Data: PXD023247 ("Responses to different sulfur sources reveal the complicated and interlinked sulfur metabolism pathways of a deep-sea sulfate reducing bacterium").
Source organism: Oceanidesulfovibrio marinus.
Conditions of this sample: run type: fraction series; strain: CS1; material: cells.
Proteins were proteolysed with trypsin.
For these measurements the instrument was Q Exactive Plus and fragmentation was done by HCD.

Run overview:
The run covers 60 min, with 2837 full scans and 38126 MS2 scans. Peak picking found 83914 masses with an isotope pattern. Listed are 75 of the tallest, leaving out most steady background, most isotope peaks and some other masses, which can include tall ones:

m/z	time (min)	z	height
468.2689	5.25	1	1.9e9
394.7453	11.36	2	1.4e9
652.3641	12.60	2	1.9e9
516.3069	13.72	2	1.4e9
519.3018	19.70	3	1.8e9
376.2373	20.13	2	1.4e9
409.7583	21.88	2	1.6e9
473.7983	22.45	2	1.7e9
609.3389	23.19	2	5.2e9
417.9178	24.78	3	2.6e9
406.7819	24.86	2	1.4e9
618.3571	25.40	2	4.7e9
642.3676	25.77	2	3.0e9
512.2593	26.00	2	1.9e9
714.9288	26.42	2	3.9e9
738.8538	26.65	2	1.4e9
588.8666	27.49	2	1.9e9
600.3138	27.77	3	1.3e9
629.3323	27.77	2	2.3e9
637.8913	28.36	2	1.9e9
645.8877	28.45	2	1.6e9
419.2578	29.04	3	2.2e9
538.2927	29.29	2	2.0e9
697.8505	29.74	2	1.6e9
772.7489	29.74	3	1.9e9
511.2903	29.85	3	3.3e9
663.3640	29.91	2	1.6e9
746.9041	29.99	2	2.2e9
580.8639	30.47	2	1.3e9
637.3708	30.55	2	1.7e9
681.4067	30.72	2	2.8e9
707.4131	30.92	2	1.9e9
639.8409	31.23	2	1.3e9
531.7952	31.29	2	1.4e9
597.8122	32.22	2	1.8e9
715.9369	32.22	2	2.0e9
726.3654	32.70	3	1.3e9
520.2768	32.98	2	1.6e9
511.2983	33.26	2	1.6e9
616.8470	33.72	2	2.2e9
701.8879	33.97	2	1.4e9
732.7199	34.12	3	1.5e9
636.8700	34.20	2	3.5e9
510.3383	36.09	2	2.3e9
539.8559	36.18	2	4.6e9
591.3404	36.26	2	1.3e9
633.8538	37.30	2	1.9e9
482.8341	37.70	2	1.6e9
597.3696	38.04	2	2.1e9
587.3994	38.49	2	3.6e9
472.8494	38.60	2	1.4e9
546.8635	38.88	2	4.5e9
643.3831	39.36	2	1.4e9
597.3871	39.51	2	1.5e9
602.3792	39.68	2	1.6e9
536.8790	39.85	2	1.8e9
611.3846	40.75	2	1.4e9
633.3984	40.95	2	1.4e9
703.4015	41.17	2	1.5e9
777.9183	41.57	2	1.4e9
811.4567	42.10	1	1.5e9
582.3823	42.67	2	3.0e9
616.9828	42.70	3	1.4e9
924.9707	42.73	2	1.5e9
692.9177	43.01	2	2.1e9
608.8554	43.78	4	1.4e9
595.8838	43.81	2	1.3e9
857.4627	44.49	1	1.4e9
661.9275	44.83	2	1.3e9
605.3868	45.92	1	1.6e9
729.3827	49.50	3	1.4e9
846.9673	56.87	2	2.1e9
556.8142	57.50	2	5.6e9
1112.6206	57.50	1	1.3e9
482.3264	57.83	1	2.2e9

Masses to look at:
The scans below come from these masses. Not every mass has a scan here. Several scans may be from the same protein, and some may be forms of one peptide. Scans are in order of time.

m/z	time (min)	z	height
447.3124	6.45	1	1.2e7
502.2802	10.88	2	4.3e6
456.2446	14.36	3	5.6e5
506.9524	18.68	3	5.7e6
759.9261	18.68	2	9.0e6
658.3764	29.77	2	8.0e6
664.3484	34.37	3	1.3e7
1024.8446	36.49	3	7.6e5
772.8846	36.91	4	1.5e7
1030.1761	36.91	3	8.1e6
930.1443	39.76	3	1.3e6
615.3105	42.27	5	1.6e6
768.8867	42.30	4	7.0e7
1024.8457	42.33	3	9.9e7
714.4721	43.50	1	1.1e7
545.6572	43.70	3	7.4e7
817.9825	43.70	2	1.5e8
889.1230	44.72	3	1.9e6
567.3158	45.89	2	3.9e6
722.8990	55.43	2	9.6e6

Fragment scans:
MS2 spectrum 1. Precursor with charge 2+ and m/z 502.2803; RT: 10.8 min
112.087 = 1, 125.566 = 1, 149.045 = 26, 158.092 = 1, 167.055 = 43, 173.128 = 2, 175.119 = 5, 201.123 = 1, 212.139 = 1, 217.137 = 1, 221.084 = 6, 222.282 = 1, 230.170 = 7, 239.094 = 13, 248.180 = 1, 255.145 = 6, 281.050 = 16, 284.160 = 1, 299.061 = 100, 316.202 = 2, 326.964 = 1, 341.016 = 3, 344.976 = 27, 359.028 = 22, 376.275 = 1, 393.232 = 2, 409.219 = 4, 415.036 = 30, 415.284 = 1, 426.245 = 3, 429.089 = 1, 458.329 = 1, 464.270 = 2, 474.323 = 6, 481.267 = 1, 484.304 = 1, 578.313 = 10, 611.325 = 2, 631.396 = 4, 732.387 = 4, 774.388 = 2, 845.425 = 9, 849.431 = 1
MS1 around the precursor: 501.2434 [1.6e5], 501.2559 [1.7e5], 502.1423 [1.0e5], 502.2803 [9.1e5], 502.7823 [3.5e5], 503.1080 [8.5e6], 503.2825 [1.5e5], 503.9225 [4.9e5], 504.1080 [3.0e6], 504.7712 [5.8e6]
Peak labels:
y1+ +R: 175.119
y4+ +PGP: 426.245
y6+ +AN: 611.325
b1+ +[TMT6plex]-Y: 393.232
b2+ +A: 464.270
b3+ +N: 578.313
b5+ +PG: 732.387
y1-NH3+: 158.092
y2-NH3+: 255.145
y4-NH3+: 409.219
imm. R-NH3: 112.087
tag ion: 230.170
Leading candidate: [TMT6plex]-YANPGPR, 90%
Protein: VWA domain-containing protein (E8L03_20660, A0ABX6NKI0)

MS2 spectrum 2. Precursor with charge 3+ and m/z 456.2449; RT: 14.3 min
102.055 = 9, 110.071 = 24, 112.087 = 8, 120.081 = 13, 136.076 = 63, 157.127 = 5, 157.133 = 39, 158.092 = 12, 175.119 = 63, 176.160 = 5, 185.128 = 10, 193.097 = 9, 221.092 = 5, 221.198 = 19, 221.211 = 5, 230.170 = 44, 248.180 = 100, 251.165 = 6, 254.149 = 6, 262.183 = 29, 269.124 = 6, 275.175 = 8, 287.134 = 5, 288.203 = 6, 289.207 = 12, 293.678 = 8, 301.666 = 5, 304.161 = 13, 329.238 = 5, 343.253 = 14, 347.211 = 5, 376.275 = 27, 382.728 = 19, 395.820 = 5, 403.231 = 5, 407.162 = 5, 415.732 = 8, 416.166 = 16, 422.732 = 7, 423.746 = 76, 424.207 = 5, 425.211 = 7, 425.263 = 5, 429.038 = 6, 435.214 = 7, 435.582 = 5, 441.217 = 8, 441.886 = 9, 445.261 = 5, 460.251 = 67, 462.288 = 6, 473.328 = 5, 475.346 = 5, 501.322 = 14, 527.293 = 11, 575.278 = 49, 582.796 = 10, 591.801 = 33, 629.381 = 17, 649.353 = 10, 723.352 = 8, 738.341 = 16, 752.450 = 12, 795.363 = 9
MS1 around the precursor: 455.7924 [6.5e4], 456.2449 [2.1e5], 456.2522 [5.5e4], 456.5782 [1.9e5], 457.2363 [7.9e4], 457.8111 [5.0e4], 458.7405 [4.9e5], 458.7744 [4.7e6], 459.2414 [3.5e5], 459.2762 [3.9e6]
Peak labels:
y1+ +R: 175.119
y2+ +E: 304.161
y3+ +V: 403.231
y4+ +G: 460.251
y5+ +D: 575.278
y6+ +Y: 738.341
y7+ +G: 795.363
b3+ +[TMT6plex]-ALS: 501.322
b5+ +AG: 629.381
y1-NH3+: 158.092
y2-NH3+: 287.134
a3+: 473.328
imm. E: 102.055
imm. R-NH3: 112.087
imm. Y: 136.076
tag ion: 230.170
Leading candidate: [TMT6plex]-ALSAGYDGVER, 98%
Protein: Hydroxylamine reductase (priS, A0ABX6NGL5)

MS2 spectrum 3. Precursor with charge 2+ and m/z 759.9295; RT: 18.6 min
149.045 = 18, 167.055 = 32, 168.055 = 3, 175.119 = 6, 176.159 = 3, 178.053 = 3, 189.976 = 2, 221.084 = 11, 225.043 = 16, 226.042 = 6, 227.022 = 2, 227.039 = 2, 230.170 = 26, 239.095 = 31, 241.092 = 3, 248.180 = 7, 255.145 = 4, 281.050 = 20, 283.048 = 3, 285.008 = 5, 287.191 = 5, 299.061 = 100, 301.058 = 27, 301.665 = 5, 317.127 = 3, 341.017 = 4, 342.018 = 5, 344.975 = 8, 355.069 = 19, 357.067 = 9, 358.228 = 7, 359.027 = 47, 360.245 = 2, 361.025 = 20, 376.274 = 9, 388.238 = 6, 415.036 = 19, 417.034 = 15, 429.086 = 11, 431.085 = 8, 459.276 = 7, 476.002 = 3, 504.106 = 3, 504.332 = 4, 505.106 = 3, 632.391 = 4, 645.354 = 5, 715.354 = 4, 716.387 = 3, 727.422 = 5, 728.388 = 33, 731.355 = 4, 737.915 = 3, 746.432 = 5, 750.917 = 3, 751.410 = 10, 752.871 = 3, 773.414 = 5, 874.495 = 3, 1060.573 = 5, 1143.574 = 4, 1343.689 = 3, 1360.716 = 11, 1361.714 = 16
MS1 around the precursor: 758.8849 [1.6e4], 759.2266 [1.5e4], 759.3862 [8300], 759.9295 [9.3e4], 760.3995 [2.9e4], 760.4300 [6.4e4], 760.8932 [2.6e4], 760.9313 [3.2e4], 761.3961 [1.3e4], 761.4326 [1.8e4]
Peak labels:
y1+ +K[TMT6plex]: 376.274
y2+ +Q: 504.332
y3+ +Q: 632.391
y4+ +N: 746.432
y5+ +Q: 874.495
y6+ +W: 1060.573
b1+ +[TMT6plex]-G: 287.191
b2+ +T: 388.238
b3+ +A: 459.276
b4+ +W: 645.354
b5+ +Q: 773.414
b8+ +NQQ: 1143.574
a2+: 360.245
parent-H2O++: 750.917
parent-NH3++: 751.410
tag ion: 230.170
Leading candidate: [TMT6plex]-GTAWQNQQK[TMT6plex], 90%
Protein: Hydroxylamine reductase (priS, A0ABX6NGL5)

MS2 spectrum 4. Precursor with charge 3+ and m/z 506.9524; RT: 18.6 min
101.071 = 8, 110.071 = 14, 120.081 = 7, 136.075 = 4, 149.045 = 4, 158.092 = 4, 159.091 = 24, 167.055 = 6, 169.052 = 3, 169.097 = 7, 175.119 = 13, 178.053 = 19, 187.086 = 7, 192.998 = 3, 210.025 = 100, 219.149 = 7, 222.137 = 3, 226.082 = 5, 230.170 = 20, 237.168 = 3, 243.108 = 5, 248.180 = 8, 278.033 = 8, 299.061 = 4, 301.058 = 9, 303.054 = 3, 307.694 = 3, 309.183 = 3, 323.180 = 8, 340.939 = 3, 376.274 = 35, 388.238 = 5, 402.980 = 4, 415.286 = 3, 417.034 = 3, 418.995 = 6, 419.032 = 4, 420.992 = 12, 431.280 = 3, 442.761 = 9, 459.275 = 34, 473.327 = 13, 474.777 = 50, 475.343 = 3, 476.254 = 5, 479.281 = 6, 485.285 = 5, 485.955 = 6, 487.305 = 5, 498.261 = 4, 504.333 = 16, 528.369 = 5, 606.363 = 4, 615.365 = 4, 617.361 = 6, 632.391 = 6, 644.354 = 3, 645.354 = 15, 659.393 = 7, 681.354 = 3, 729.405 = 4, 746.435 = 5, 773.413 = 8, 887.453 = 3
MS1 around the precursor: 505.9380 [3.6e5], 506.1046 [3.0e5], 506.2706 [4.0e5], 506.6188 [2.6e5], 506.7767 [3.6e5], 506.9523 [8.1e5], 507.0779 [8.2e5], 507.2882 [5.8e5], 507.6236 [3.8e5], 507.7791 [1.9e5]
Same neutral mass as scan 3, at another charge and at about the same time. Recurring here: scan 3's b2+, b3+, b4+, b5+, y1+, y2+, y3+ and y4+.
Peak labels:
y1+ +K[TMT6plex]: 376.274
y2+ +Q: 504.333
y3+ +Q: 632.391
y4+ +N: 746.435
b2+ +[TMT6plex]-GT: 388.238
b3+ +A: 459.275
b4+ +W: 645.354
b5+ +Q: 773.413
b6+ +N: 887.453
y2-NH3+: 487.305
y3-NH3+: 615.365
y4-NH3+: 729.405
a3+: 431.280
a4+: 617.361
imm. Q: 101.071
imm. W: 159.091
tag ion: 230.170
Leading candidate: [TMT6plex]-GTAWQNQQK[TMT6plex], 99%
Protein: Hydroxylamine reductase (priS, A0ABX6NGL5)

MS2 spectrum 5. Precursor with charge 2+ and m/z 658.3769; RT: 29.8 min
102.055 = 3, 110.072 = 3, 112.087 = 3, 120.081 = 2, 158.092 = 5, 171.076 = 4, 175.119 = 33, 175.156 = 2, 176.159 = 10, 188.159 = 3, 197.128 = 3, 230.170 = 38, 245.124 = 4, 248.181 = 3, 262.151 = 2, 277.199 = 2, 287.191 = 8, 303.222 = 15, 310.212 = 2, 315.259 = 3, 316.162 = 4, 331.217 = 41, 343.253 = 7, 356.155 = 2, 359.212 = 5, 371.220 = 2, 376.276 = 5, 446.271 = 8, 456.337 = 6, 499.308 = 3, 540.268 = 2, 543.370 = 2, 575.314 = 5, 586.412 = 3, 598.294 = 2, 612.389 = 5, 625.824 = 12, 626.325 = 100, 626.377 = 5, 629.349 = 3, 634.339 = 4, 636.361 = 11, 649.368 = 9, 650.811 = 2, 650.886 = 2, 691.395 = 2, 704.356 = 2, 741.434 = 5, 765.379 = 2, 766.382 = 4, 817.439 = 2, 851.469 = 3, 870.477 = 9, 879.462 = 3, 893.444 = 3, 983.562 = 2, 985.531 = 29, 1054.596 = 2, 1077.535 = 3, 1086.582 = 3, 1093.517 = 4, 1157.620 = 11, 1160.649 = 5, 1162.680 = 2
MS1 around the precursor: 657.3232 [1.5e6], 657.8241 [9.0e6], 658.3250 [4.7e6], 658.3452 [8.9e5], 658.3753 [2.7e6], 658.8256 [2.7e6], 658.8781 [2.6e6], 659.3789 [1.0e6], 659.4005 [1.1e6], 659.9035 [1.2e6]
Peak labels:
y1+ +R: 175.119
y2+ +S: 262.151
y4+ +IA: 446.271
y5+ +E: 575.314
y6+ +E: 704.356
y7+ +I: 817.439
y9+ +PA: 985.531
b1+ +[TMT6plex]-T: 331.217
b3+ +PA: 499.308
b4+ +I: 612.389
b5+ +E: 741.434
b6+ +E: 870.477
b7+ +I: 983.562
b8+ +A: 1054.596
y1-NH3+: 158.092
y2-NH3+: 245.124
y3-NH3+: 316.162
a1+: 303.222
parent-H2O++: 649.368
int. PAIEE: 540.268
imm. E: 102.055
imm. R-NH3: 112.087
tag ion: 230.170
Leading candidate: [TMT6plex]-TPAIEEIASR, 99%
Protein: VWA domain-containing protein (E8L03_20660, A0ABX6NKI0)

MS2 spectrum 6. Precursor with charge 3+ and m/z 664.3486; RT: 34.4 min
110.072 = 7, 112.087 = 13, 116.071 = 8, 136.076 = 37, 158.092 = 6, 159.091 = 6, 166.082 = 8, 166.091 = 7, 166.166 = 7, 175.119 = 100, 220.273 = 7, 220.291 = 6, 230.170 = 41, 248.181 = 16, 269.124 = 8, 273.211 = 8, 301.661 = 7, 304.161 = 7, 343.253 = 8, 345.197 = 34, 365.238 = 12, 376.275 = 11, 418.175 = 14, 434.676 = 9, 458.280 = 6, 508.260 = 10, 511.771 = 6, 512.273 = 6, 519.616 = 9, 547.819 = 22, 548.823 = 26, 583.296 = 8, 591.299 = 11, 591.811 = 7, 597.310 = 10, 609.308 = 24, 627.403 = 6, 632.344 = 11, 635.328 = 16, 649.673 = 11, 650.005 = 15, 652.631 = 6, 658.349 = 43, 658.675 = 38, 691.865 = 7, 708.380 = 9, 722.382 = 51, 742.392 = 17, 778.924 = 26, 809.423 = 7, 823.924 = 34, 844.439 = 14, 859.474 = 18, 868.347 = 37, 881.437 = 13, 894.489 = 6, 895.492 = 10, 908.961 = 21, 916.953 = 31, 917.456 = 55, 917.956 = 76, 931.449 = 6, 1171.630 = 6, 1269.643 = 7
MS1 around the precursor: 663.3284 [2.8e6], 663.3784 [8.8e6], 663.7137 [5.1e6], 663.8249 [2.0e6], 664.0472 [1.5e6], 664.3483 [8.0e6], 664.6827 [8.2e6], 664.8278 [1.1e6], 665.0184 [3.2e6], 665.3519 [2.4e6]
Peak labels: no assignments
Leading candidate: no peptide assigned

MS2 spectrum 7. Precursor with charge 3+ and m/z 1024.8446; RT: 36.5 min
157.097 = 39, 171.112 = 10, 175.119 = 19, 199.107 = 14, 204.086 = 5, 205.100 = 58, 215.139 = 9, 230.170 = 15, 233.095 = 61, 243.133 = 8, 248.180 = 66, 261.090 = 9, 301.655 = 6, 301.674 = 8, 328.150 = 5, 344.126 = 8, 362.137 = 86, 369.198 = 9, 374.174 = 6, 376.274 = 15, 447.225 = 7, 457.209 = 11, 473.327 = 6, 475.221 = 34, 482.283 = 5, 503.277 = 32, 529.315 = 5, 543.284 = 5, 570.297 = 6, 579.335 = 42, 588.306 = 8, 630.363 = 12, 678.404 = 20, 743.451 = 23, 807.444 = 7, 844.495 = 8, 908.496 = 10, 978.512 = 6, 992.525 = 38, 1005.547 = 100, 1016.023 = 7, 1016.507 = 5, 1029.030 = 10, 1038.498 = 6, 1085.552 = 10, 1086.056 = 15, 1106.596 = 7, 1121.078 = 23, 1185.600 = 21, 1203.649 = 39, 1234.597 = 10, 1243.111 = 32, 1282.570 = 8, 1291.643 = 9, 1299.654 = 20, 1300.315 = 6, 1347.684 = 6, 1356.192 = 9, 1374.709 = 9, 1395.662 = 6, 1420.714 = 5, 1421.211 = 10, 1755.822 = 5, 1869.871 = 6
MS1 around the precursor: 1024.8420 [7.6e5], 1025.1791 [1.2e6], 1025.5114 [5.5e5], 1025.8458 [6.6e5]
Peak labels:
y1+ +R: 175.119
y3+ +GH: 369.198
y4+ +L: 482.283
y5+ +P: 579.335
y6+ +V: 678.404
y7+ +E: 807.444
y8+ +T: 908.496
y9+ +P: 1005.547
y9++: 503.277
y10+ +T: 1106.596
y11+ +P: 1203.649
y13+ +GN: 1374.709
b14+: 1755.822
b15+ +N: 1869.871
int. PTE: 328.150
int. MEL: 374.174
tag ion: 230.170
Leading candidate: [TMT6plex]-TMELLDEANTSTYGNPTPTEVPLGHR, 99%
Protein: Hydroxylamine reductase (priS, A0ABX6NGL5)

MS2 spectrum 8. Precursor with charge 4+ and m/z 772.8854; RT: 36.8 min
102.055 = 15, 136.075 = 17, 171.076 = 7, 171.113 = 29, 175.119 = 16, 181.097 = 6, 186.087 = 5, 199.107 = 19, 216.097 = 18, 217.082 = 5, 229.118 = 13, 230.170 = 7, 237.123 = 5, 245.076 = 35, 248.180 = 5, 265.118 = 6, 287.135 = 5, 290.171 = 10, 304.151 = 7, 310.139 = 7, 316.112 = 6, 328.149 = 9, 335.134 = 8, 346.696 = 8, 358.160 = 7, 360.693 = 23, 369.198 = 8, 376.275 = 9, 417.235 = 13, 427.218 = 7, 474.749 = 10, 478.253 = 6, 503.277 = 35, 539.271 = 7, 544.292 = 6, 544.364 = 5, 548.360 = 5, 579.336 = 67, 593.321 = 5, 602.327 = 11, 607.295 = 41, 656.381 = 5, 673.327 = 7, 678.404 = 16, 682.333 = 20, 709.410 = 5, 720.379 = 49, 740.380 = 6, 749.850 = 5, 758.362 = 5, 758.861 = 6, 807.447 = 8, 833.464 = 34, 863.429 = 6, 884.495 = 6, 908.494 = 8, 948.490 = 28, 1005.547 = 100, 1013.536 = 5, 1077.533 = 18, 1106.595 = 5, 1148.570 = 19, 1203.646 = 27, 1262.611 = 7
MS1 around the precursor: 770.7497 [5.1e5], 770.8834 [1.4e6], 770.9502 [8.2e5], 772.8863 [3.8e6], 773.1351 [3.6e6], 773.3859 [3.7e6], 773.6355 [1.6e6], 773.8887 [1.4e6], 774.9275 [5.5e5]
Compared with scan 7, this peptide measures about 16.00 Da heavier. Recurring here: that scan's y5+, y6+, y7+, y8+, y9+, y9++, y10+ and y11+.
Peak labels:
y1+ +R: 175.119
y3+ +GH: 369.198
y5+ +PL: 579.336
y5++: 290.171
y6+ +V: 678.404
y7+ +E: 807.447
y8+ +T: 908.494
y9+ +P: 1005.547
y9++: 503.277
y10+ +T: 1106.595
y11+ +P: 1203.646
y11++: 602.327
y16++: 863.429
b2+ +[TMT6plex]-TM[Oxidation]: 478.253
b3+ +E: 607.295
b4+ +L: 720.379
b5+ +L: 833.464
b6+ +D: 948.490
b7+ +E: 1077.533
b8+ +A: 1148.570
b9+ +N: 1262.611
y11-H2O++: 593.321
b4-CH4SO+: 656.381
b6-CH4SO+: 884.495
b7-CH4SO+: 1013.536
int. LG: 171.113
int. PT-H2O: 181.097
int. AN: 186.087
int. PT: 199.107
int. NT: 216.097
int. DE-CO: 217.082
int. LD: 229.118
int. TY-CO: 237.123
int. DE: 245.076
int. TY: 265.118
int. ANT: 287.135
int. PTE-H2O: 310.139
int. DEA: 316.112
int. PTE: 328.149
int. YGN: 335.134
int. LDE: 358.160
int. PTEV: 427.218
imm. E: 102.055
imm. Y: 136.075
tag ion: 230.170
Leading candidate: [TMT6plex]-TM[Oxidation]ELLDEANTSTYGNPTPTEVPLGHR, 99%
Protein: Hydroxylamine reductase (priS, A0ABX6NGL5)

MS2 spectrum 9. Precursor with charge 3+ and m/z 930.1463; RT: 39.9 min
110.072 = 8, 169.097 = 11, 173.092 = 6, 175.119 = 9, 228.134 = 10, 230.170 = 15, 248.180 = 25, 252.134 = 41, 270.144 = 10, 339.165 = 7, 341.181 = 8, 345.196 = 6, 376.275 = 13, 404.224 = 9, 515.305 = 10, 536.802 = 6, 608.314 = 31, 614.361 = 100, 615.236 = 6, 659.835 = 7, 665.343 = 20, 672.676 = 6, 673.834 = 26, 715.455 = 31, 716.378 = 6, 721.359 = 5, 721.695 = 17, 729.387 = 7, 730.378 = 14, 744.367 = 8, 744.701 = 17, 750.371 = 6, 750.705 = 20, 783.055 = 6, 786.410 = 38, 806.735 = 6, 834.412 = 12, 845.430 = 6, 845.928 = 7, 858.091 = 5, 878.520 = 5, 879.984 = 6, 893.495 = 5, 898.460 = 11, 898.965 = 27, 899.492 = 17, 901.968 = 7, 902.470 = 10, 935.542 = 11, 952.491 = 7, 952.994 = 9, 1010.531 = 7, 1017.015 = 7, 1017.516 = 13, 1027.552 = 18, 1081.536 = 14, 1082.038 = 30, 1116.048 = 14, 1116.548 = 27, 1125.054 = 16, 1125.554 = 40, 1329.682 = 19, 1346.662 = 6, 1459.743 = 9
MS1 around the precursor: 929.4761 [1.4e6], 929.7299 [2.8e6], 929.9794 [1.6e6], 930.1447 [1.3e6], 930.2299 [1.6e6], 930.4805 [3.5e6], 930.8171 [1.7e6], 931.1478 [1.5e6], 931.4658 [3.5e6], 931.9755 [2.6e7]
Peak labels:
y1+ +K[TMT6plex]: 376.275
y4+ +PEL: 715.455
y5+ +Y: 878.520
y6+ +G: 935.542
y7++ +H: 536.802
y9+ +PC[Carbamidomethyl]: 1329.682
y9++: 665.343
b3+ +[TMT6plex]-GID: 515.305
b9++: 608.314
b10+ +M: 1346.662
b10++: 673.834
b11+ +I: 1459.743
b11++: 730.378
int. PC[Carbamidomethyl]HGY: 615.236
imm. H: 110.072
tag ion: 230.170
Leading candidate: [TMT6plex]-GIDIYTHGEMIPC[Carbamidomethyl]HGYPELK[TMT6plex], 90%
Protein: Hydroxylamine reductase (priS, A0ABX6NGL5)

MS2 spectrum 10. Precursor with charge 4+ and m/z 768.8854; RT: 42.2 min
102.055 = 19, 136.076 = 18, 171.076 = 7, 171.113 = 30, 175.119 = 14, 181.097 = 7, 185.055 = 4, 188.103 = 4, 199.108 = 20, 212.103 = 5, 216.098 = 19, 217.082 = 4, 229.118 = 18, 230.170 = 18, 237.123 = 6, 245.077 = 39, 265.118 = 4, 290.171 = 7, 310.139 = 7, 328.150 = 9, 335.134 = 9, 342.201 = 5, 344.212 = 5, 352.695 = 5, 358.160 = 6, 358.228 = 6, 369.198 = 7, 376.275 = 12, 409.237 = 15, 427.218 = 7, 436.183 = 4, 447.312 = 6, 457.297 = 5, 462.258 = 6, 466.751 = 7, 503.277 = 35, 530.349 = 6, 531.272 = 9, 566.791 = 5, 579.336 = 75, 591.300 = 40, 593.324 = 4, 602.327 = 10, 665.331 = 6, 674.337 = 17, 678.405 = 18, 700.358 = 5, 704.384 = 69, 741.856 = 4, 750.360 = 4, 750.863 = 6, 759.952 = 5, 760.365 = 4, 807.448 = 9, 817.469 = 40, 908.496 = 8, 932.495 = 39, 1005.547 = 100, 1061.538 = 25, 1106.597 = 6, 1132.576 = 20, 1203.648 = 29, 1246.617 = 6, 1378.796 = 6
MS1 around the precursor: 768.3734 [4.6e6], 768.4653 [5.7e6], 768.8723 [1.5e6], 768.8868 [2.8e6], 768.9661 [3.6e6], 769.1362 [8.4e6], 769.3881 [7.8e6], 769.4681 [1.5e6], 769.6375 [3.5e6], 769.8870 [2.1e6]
The same neutral mass as scan 7, at another charge, but 6 min later. The peaks in common include scan 7's y5+, y6+, y7+, y8+, y9+, y9++, y10+ and y11+.
Peak labels:
y1+ +R: 175.119
y3+ +GH: 369.198
y5+ +PL: 579.336
y5++: 290.171
y6+ +V: 678.405
y7+ +E: 807.448
y8+ +T: 908.496
y9+ +P: 1005.547
y9++: 503.277
y10+ +T: 1106.597
y11+ +P: 1203.648
y11++: 602.327
b2+ +[TMT6plex]-TM: 462.258
b3+ +E: 591.300
b4+ +L: 704.384
b5+ +L: 817.469
b6+ +D: 932.495
b7+ +E: 1061.538
b8+ +A: 1132.576
b9+ +N: 1246.617
y11-H2O++: 593.324
int. LG: 171.113
int. PT-H2O: 181.097
int. NT-CO: 188.103
int. PT: 199.108
int. NP: 212.103
int. NT: 216.098
int. DE-CO: 217.082
int. LD: 229.118
int. TY-CO: 237.123
int. DE: 245.077
int. TY: 265.118
int. PTE-H2O: 310.139
int. PTE: 328.150
int. YGN: 335.134
int. LLD: 342.201
int. LDE: 358.160
int. PTEV: 427.218
int. TYGN: 436.183
imm. E: 102.055
imm. Y: 136.076
tag ion: 230.170
Leading candidate: [TMT6plex]-TMELLDEANTSTYGNPTPTEVPLGHR, 99%
Protein: Hydroxylamine reductase (priS, A0ABX6NGL5)

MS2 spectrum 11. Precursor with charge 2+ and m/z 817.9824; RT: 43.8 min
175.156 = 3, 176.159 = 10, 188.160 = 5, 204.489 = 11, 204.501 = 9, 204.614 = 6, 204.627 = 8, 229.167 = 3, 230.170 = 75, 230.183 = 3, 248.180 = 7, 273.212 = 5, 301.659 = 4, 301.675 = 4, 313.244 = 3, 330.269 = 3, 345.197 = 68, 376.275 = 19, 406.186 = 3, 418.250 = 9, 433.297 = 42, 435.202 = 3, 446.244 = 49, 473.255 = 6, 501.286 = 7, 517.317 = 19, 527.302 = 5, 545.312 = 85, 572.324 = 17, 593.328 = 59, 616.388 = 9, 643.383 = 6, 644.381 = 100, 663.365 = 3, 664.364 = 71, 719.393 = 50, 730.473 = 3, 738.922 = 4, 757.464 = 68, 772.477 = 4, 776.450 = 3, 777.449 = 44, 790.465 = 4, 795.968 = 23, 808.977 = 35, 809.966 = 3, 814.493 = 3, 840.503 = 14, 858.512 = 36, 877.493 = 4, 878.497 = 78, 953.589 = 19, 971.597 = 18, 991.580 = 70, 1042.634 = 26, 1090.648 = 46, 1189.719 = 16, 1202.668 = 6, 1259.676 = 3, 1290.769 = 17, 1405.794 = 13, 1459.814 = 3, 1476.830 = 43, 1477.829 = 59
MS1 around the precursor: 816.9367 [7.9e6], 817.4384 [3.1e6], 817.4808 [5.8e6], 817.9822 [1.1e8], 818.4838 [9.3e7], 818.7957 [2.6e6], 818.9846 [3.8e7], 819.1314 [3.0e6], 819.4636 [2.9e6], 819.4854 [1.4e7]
Peak labels:
y1+ +K[TMT6plex]: 376.275
y2+ +G: 433.297
y3+ +C[Carbamidomethyl]: 593.328
y4+ +A: 664.364
y5+ +L: 777.449
y6+ +T: 878.497
y7+ +L: 991.580
y8+ +V: 1090.648
y9+ +V: 1189.719
y10+ +T: 1290.769
b1+ +[TMT6plex]-D: 345.197
b2+ +T: 446.244
b3+ +V: 545.312
b4+ +V: 644.381
b5+ +L: 757.464
b6+ +T: 858.512
b7+ +L: 971.597
b8+ +A: 1042.634
b9+ +C[Carbamidomethyl]: 1202.668
b10+ +G: 1259.676
b3-H2O+: 527.302
b6-H2O+: 840.503
b7-H2O+: 953.589
a2+: 418.250
a3+: 517.317
a4+: 616.388
parent-H2O++: 808.977
tag ion: 230.170
Leading candidate: [TMT6plex]-DTVVLTLAC[Carbamidomethyl]GK[TMT6plex], 99%
Protein: Hydroxylamine reductase (priS, A0ABX6NGL5)

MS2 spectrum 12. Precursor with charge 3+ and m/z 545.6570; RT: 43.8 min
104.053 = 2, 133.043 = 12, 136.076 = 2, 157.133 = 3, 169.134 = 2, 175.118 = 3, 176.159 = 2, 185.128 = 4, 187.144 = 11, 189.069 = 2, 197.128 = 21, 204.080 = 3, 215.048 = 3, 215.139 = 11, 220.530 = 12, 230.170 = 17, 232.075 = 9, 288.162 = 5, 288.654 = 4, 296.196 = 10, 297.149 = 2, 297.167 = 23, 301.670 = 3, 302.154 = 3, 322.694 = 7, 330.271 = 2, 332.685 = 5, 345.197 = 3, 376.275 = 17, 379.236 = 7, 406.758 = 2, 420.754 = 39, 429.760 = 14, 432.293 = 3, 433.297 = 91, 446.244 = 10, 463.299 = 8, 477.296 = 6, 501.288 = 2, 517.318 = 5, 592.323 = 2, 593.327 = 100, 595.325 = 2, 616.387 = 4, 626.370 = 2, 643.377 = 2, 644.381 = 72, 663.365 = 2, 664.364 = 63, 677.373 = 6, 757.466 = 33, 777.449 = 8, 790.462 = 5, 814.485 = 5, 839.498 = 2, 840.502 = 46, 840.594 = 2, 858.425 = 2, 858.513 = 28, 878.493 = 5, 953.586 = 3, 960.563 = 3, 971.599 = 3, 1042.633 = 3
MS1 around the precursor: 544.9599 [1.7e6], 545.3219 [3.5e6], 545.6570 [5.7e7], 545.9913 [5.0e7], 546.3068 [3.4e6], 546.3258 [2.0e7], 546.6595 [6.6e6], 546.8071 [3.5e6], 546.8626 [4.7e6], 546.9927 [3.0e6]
The same neutral mass as scan 11, at another charge and at about the same time. The peaks in common include that scan's b7+, b8+, y1+, y2+, y3+, y4+, y5+ and y6+.
Peak labels:
y1+ +K[TMT6plex]: 376.275
y2+ +G: 433.297
y3+ +C[Carbamidomethyl]: 593.327
y3++: 297.167
y4+ +A: 664.364
y4++: 332.685
y5+ +L: 777.449
y6+ +T: 878.493
b1+ +[TMT6plex]-D: 345.197
b2+ +T: 446.244
b4+ +VV: 644.381
b5+ +L: 757.466
b6+ +T: 858.513
b7+ +L: 971.599
b8+ +A: 1042.633
y3-NH3++: 288.654
b4-H2O+: 626.370
b6-H2O+: 840.502
b7-H2O+: 953.586
a3+: 517.318
a4+: 616.387
int. LA-CO: 157.133
int. LA: 185.128
int. LT-CO: 187.144
int. LT-H2O: 197.128
int. AC[Carbamidomethyl]-CO: 204.080
int. LT: 215.139
int. AC[Carbamidomethyl]: 232.075
imm. C(cam): 133.043
tag ion: 230.170
Leading candidate: [TMT6plex]-DTVVLTLAC[Carbamidomethyl]GK[TMT6plex], 99%
Protein: Hydroxylamine reductase (priS, A0ABX6NGL5)

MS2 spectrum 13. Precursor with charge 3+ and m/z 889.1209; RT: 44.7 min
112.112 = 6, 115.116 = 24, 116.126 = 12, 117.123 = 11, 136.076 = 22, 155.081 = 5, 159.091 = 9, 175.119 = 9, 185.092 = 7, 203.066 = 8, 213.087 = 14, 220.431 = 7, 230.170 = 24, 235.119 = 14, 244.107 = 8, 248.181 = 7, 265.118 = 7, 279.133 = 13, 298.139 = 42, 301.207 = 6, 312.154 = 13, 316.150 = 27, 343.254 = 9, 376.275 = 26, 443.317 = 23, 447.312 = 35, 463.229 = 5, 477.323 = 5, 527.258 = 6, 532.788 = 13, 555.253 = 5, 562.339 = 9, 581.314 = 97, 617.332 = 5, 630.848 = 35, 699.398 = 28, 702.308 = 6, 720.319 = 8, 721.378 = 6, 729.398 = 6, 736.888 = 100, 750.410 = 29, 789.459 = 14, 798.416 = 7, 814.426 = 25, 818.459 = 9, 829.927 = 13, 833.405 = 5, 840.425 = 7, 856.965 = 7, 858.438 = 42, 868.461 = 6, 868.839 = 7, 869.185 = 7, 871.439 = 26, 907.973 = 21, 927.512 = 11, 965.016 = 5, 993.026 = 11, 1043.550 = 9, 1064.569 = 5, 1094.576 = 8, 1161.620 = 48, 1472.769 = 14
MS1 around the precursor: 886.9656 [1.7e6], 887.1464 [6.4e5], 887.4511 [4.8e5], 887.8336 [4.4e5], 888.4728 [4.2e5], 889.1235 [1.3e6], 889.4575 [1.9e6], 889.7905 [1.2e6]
Peak labels:
y1+ +K[TMT6plex]: 376.275
y2+ +A: 447.312
y3+ +D: 562.339
y4+ +H: 699.398
y5+ +D: 814.426
y6+ +I: 927.512
y7+ +H: 1064.569
y7++: 532.788
y8+ +P: 1161.620
y8++: 581.314
y9++ +V: 630.848
y11+ +PD: 1472.769
y11++: 736.888
y12++ +W: 829.927
y13++ +G: 858.438
y14++ +V: 907.973
y16++ +GL: 993.026
y17++ +T: 1043.550
b2+ +DS: 203.066
b3+ +I: 316.150
b3-H2O+: 298.139
b7-H2O+: 720.319
b8-H2O+: 833.405
int. PD-CO: 185.092
int. PD: 213.087
int. PH: 235.119
int. GW: 244.107
int. YT: 265.118
int. PDV: 312.154
int. PHID: 463.229
imm. Y: 136.076
imm. W: 159.091
tag ion: 230.170
Leading candidate: DSIYTTGLVGWPDVPHIDHDAK[TMT6plex], 99%
Protein: Hydroxylamine reductase (priS, A0ABX6NGL5)

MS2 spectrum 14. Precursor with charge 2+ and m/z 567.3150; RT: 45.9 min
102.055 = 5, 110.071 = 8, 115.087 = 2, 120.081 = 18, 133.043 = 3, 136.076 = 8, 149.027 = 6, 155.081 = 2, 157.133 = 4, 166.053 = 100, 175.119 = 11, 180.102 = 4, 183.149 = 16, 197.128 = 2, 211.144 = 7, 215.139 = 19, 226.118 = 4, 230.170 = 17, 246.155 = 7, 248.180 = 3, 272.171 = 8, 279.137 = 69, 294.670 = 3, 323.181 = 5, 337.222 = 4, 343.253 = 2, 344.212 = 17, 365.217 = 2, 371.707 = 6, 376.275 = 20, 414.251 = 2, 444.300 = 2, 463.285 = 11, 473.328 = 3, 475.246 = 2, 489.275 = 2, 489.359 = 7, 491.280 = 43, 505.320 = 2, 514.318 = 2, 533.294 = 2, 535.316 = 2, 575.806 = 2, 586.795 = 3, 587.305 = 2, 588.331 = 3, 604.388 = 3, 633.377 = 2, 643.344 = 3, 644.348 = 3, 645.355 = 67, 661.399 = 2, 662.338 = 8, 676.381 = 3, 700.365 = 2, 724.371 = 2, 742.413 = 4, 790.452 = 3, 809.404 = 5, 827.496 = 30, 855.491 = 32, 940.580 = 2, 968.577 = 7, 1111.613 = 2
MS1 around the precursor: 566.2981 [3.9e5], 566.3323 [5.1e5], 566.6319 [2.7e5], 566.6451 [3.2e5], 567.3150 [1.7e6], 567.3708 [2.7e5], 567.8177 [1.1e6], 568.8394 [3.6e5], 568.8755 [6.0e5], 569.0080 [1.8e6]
Peak labels:
y1+ +M[Oxidation]: 166.053
y2+ +L: 279.137
y4+ +PI: 489.275
y6+ +PG: 643.344
b1+ +[TMT6plex]-N: 344.212
b2+ +F: 491.280
b3+ +P: 588.331
b4+ +G: 645.355
b5+ +P: 742.413
b6+ +I: 855.491
b7+ +L: 968.577
y1-CH4SO+: 102.055
y2-CH4SO+: 215.139
a2+: 463.285
a6+: 827.496
a7+: 940.580
parent-CH4SO++: 535.316
int. PG: 155.081
int. PI-CO: 183.149
int. PI: 211.144
int. PGPI: 365.217
imm. F: 120.081
tag ion: 230.170
Leading candidate: [TMT6plex]-NFPGPILM[Oxidation], 99%
Protein: Hydroxylamine reductase (priS, A0ABX6NGL5)

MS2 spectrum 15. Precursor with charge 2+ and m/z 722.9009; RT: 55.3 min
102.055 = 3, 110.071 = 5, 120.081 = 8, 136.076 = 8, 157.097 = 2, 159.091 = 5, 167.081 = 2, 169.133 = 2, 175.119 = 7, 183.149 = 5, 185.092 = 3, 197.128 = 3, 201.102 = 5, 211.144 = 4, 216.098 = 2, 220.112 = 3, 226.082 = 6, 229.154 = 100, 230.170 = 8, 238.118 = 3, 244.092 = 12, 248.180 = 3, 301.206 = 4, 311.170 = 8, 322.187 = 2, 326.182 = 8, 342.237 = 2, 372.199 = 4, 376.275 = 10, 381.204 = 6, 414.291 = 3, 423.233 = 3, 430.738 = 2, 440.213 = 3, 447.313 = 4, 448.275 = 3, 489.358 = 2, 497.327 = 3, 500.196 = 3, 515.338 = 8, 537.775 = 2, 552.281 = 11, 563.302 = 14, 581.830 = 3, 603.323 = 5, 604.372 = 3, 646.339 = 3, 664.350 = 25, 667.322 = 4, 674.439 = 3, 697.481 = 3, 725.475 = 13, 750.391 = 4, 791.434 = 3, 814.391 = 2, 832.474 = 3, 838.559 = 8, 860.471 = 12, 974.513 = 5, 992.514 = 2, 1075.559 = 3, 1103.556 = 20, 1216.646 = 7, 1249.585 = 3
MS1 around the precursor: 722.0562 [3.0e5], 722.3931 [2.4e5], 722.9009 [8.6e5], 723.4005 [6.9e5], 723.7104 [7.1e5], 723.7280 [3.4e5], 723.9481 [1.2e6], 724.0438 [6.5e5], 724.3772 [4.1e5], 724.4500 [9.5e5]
Peak labels:
y2+ +PL: 229.154
y3+ +L: 342.237
b1+ +[TMT6plex]-A: 301.206
b2+ +F: 448.275
b3+ +D: 563.302
b4+ +T: 664.350
b6+ +PV: 860.471
b7+ +N: 974.513
b8+ +E: 1103.556
b9+ +L: 1216.646
y2-H2O+: 211.144
b4-H2O+: 646.339
a6+: 832.474
a8+: 1075.559
int. PV-CO: 169.133
int. PV: 197.128
int. NE-CO: 216.098
int. NE-H2O: 226.082
int. NE: 244.092
int. PVN: 311.170
int. PVNE: 440.213
imm. E: 102.055
imm. F: 120.081
tag ion: 230.170
Leading candidate: [TMT6plex]-AFDTPVNELPL, 99%
Protein: Hydroxylamine reductase (priS, A0ABX6NGL5)

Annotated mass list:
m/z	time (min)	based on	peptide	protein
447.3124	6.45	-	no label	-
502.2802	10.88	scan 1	[TMT6plex]-YANPGPR	VWA domain-containing protein (A0ABX6NKI0)
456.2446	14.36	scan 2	[TMT6plex]-ALSAGYDGVER	priS
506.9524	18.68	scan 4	[TMT6plex]-GTAWQNQQK[TMT6plex]	priS
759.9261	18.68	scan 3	[TMT6plex]-GTAWQNQQK[TMT6plex]	priS
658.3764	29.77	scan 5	[TMT6plex]-TPAIEEIASR	VWA domain-containing protein (A0ABX6NKI0)
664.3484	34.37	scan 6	no label	-
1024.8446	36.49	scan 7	[TMT6plex]-TMELLDEANTSTYGNPTPTEVPLGHR	priS
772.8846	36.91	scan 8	[TMT6plex]-TM[Oxidation]ELLDEANTSTYGNPTPTEVPLGHR	priS
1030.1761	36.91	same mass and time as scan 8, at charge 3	[TMT6plex]-TM[Oxidation]ELLDEANTSTYGNPTPTEVPLGHR	priS
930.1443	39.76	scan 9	[TMT6plex]-GIDIYTHGEMIPC[Carbamidomethyl]HGYPELK[TMT6plex]	priS
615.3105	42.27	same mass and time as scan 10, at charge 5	[TMT6plex]-TMELLDEANTSTYGNPTPTEVPLGHR	priS
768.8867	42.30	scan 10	[TMT6plex]-TMELLDEANTSTYGNPTPTEVPLGHR	priS
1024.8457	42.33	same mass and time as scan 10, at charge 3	[TMT6plex]-TMELLDEANTSTYGNPTPTEVPLGHR	priS
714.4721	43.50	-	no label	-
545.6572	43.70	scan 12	[TMT6plex]-DTVVLTLAC[Carbamidomethyl]GK[TMT6plex]	priS
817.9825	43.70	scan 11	[TMT6plex]-DTVVLTLAC[Carbamidomethyl]GK[TMT6plex]	priS
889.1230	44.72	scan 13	DSIYTTGLVGWPDVPHIDHDAK[TMT6plex]	priS
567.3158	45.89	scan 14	[TMT6plex]-NFPGPILM[Oxidation]	priS
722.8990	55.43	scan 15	[TMT6plex]-AFDTPVNELPL	priS

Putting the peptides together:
- Scans 1 and 5: 2 peptides of VWA domain-containing protein (E8L03_20660, A0ABX6NKI0). These scans cover residues 331-340 and 551-557 of its 716 residues.
- Scans 2, 3, 4, 7, 8, 9, 10, 11, 12, 13, 14 and 15: 8 peptides of Hydroxylamine reductase (priS, A0ABX6NGL5). These scans cover residues 180-190, 209-234, 260-279, 289-297, 301-308, 322-343, 424-434 and 473-483 of its 551 residues.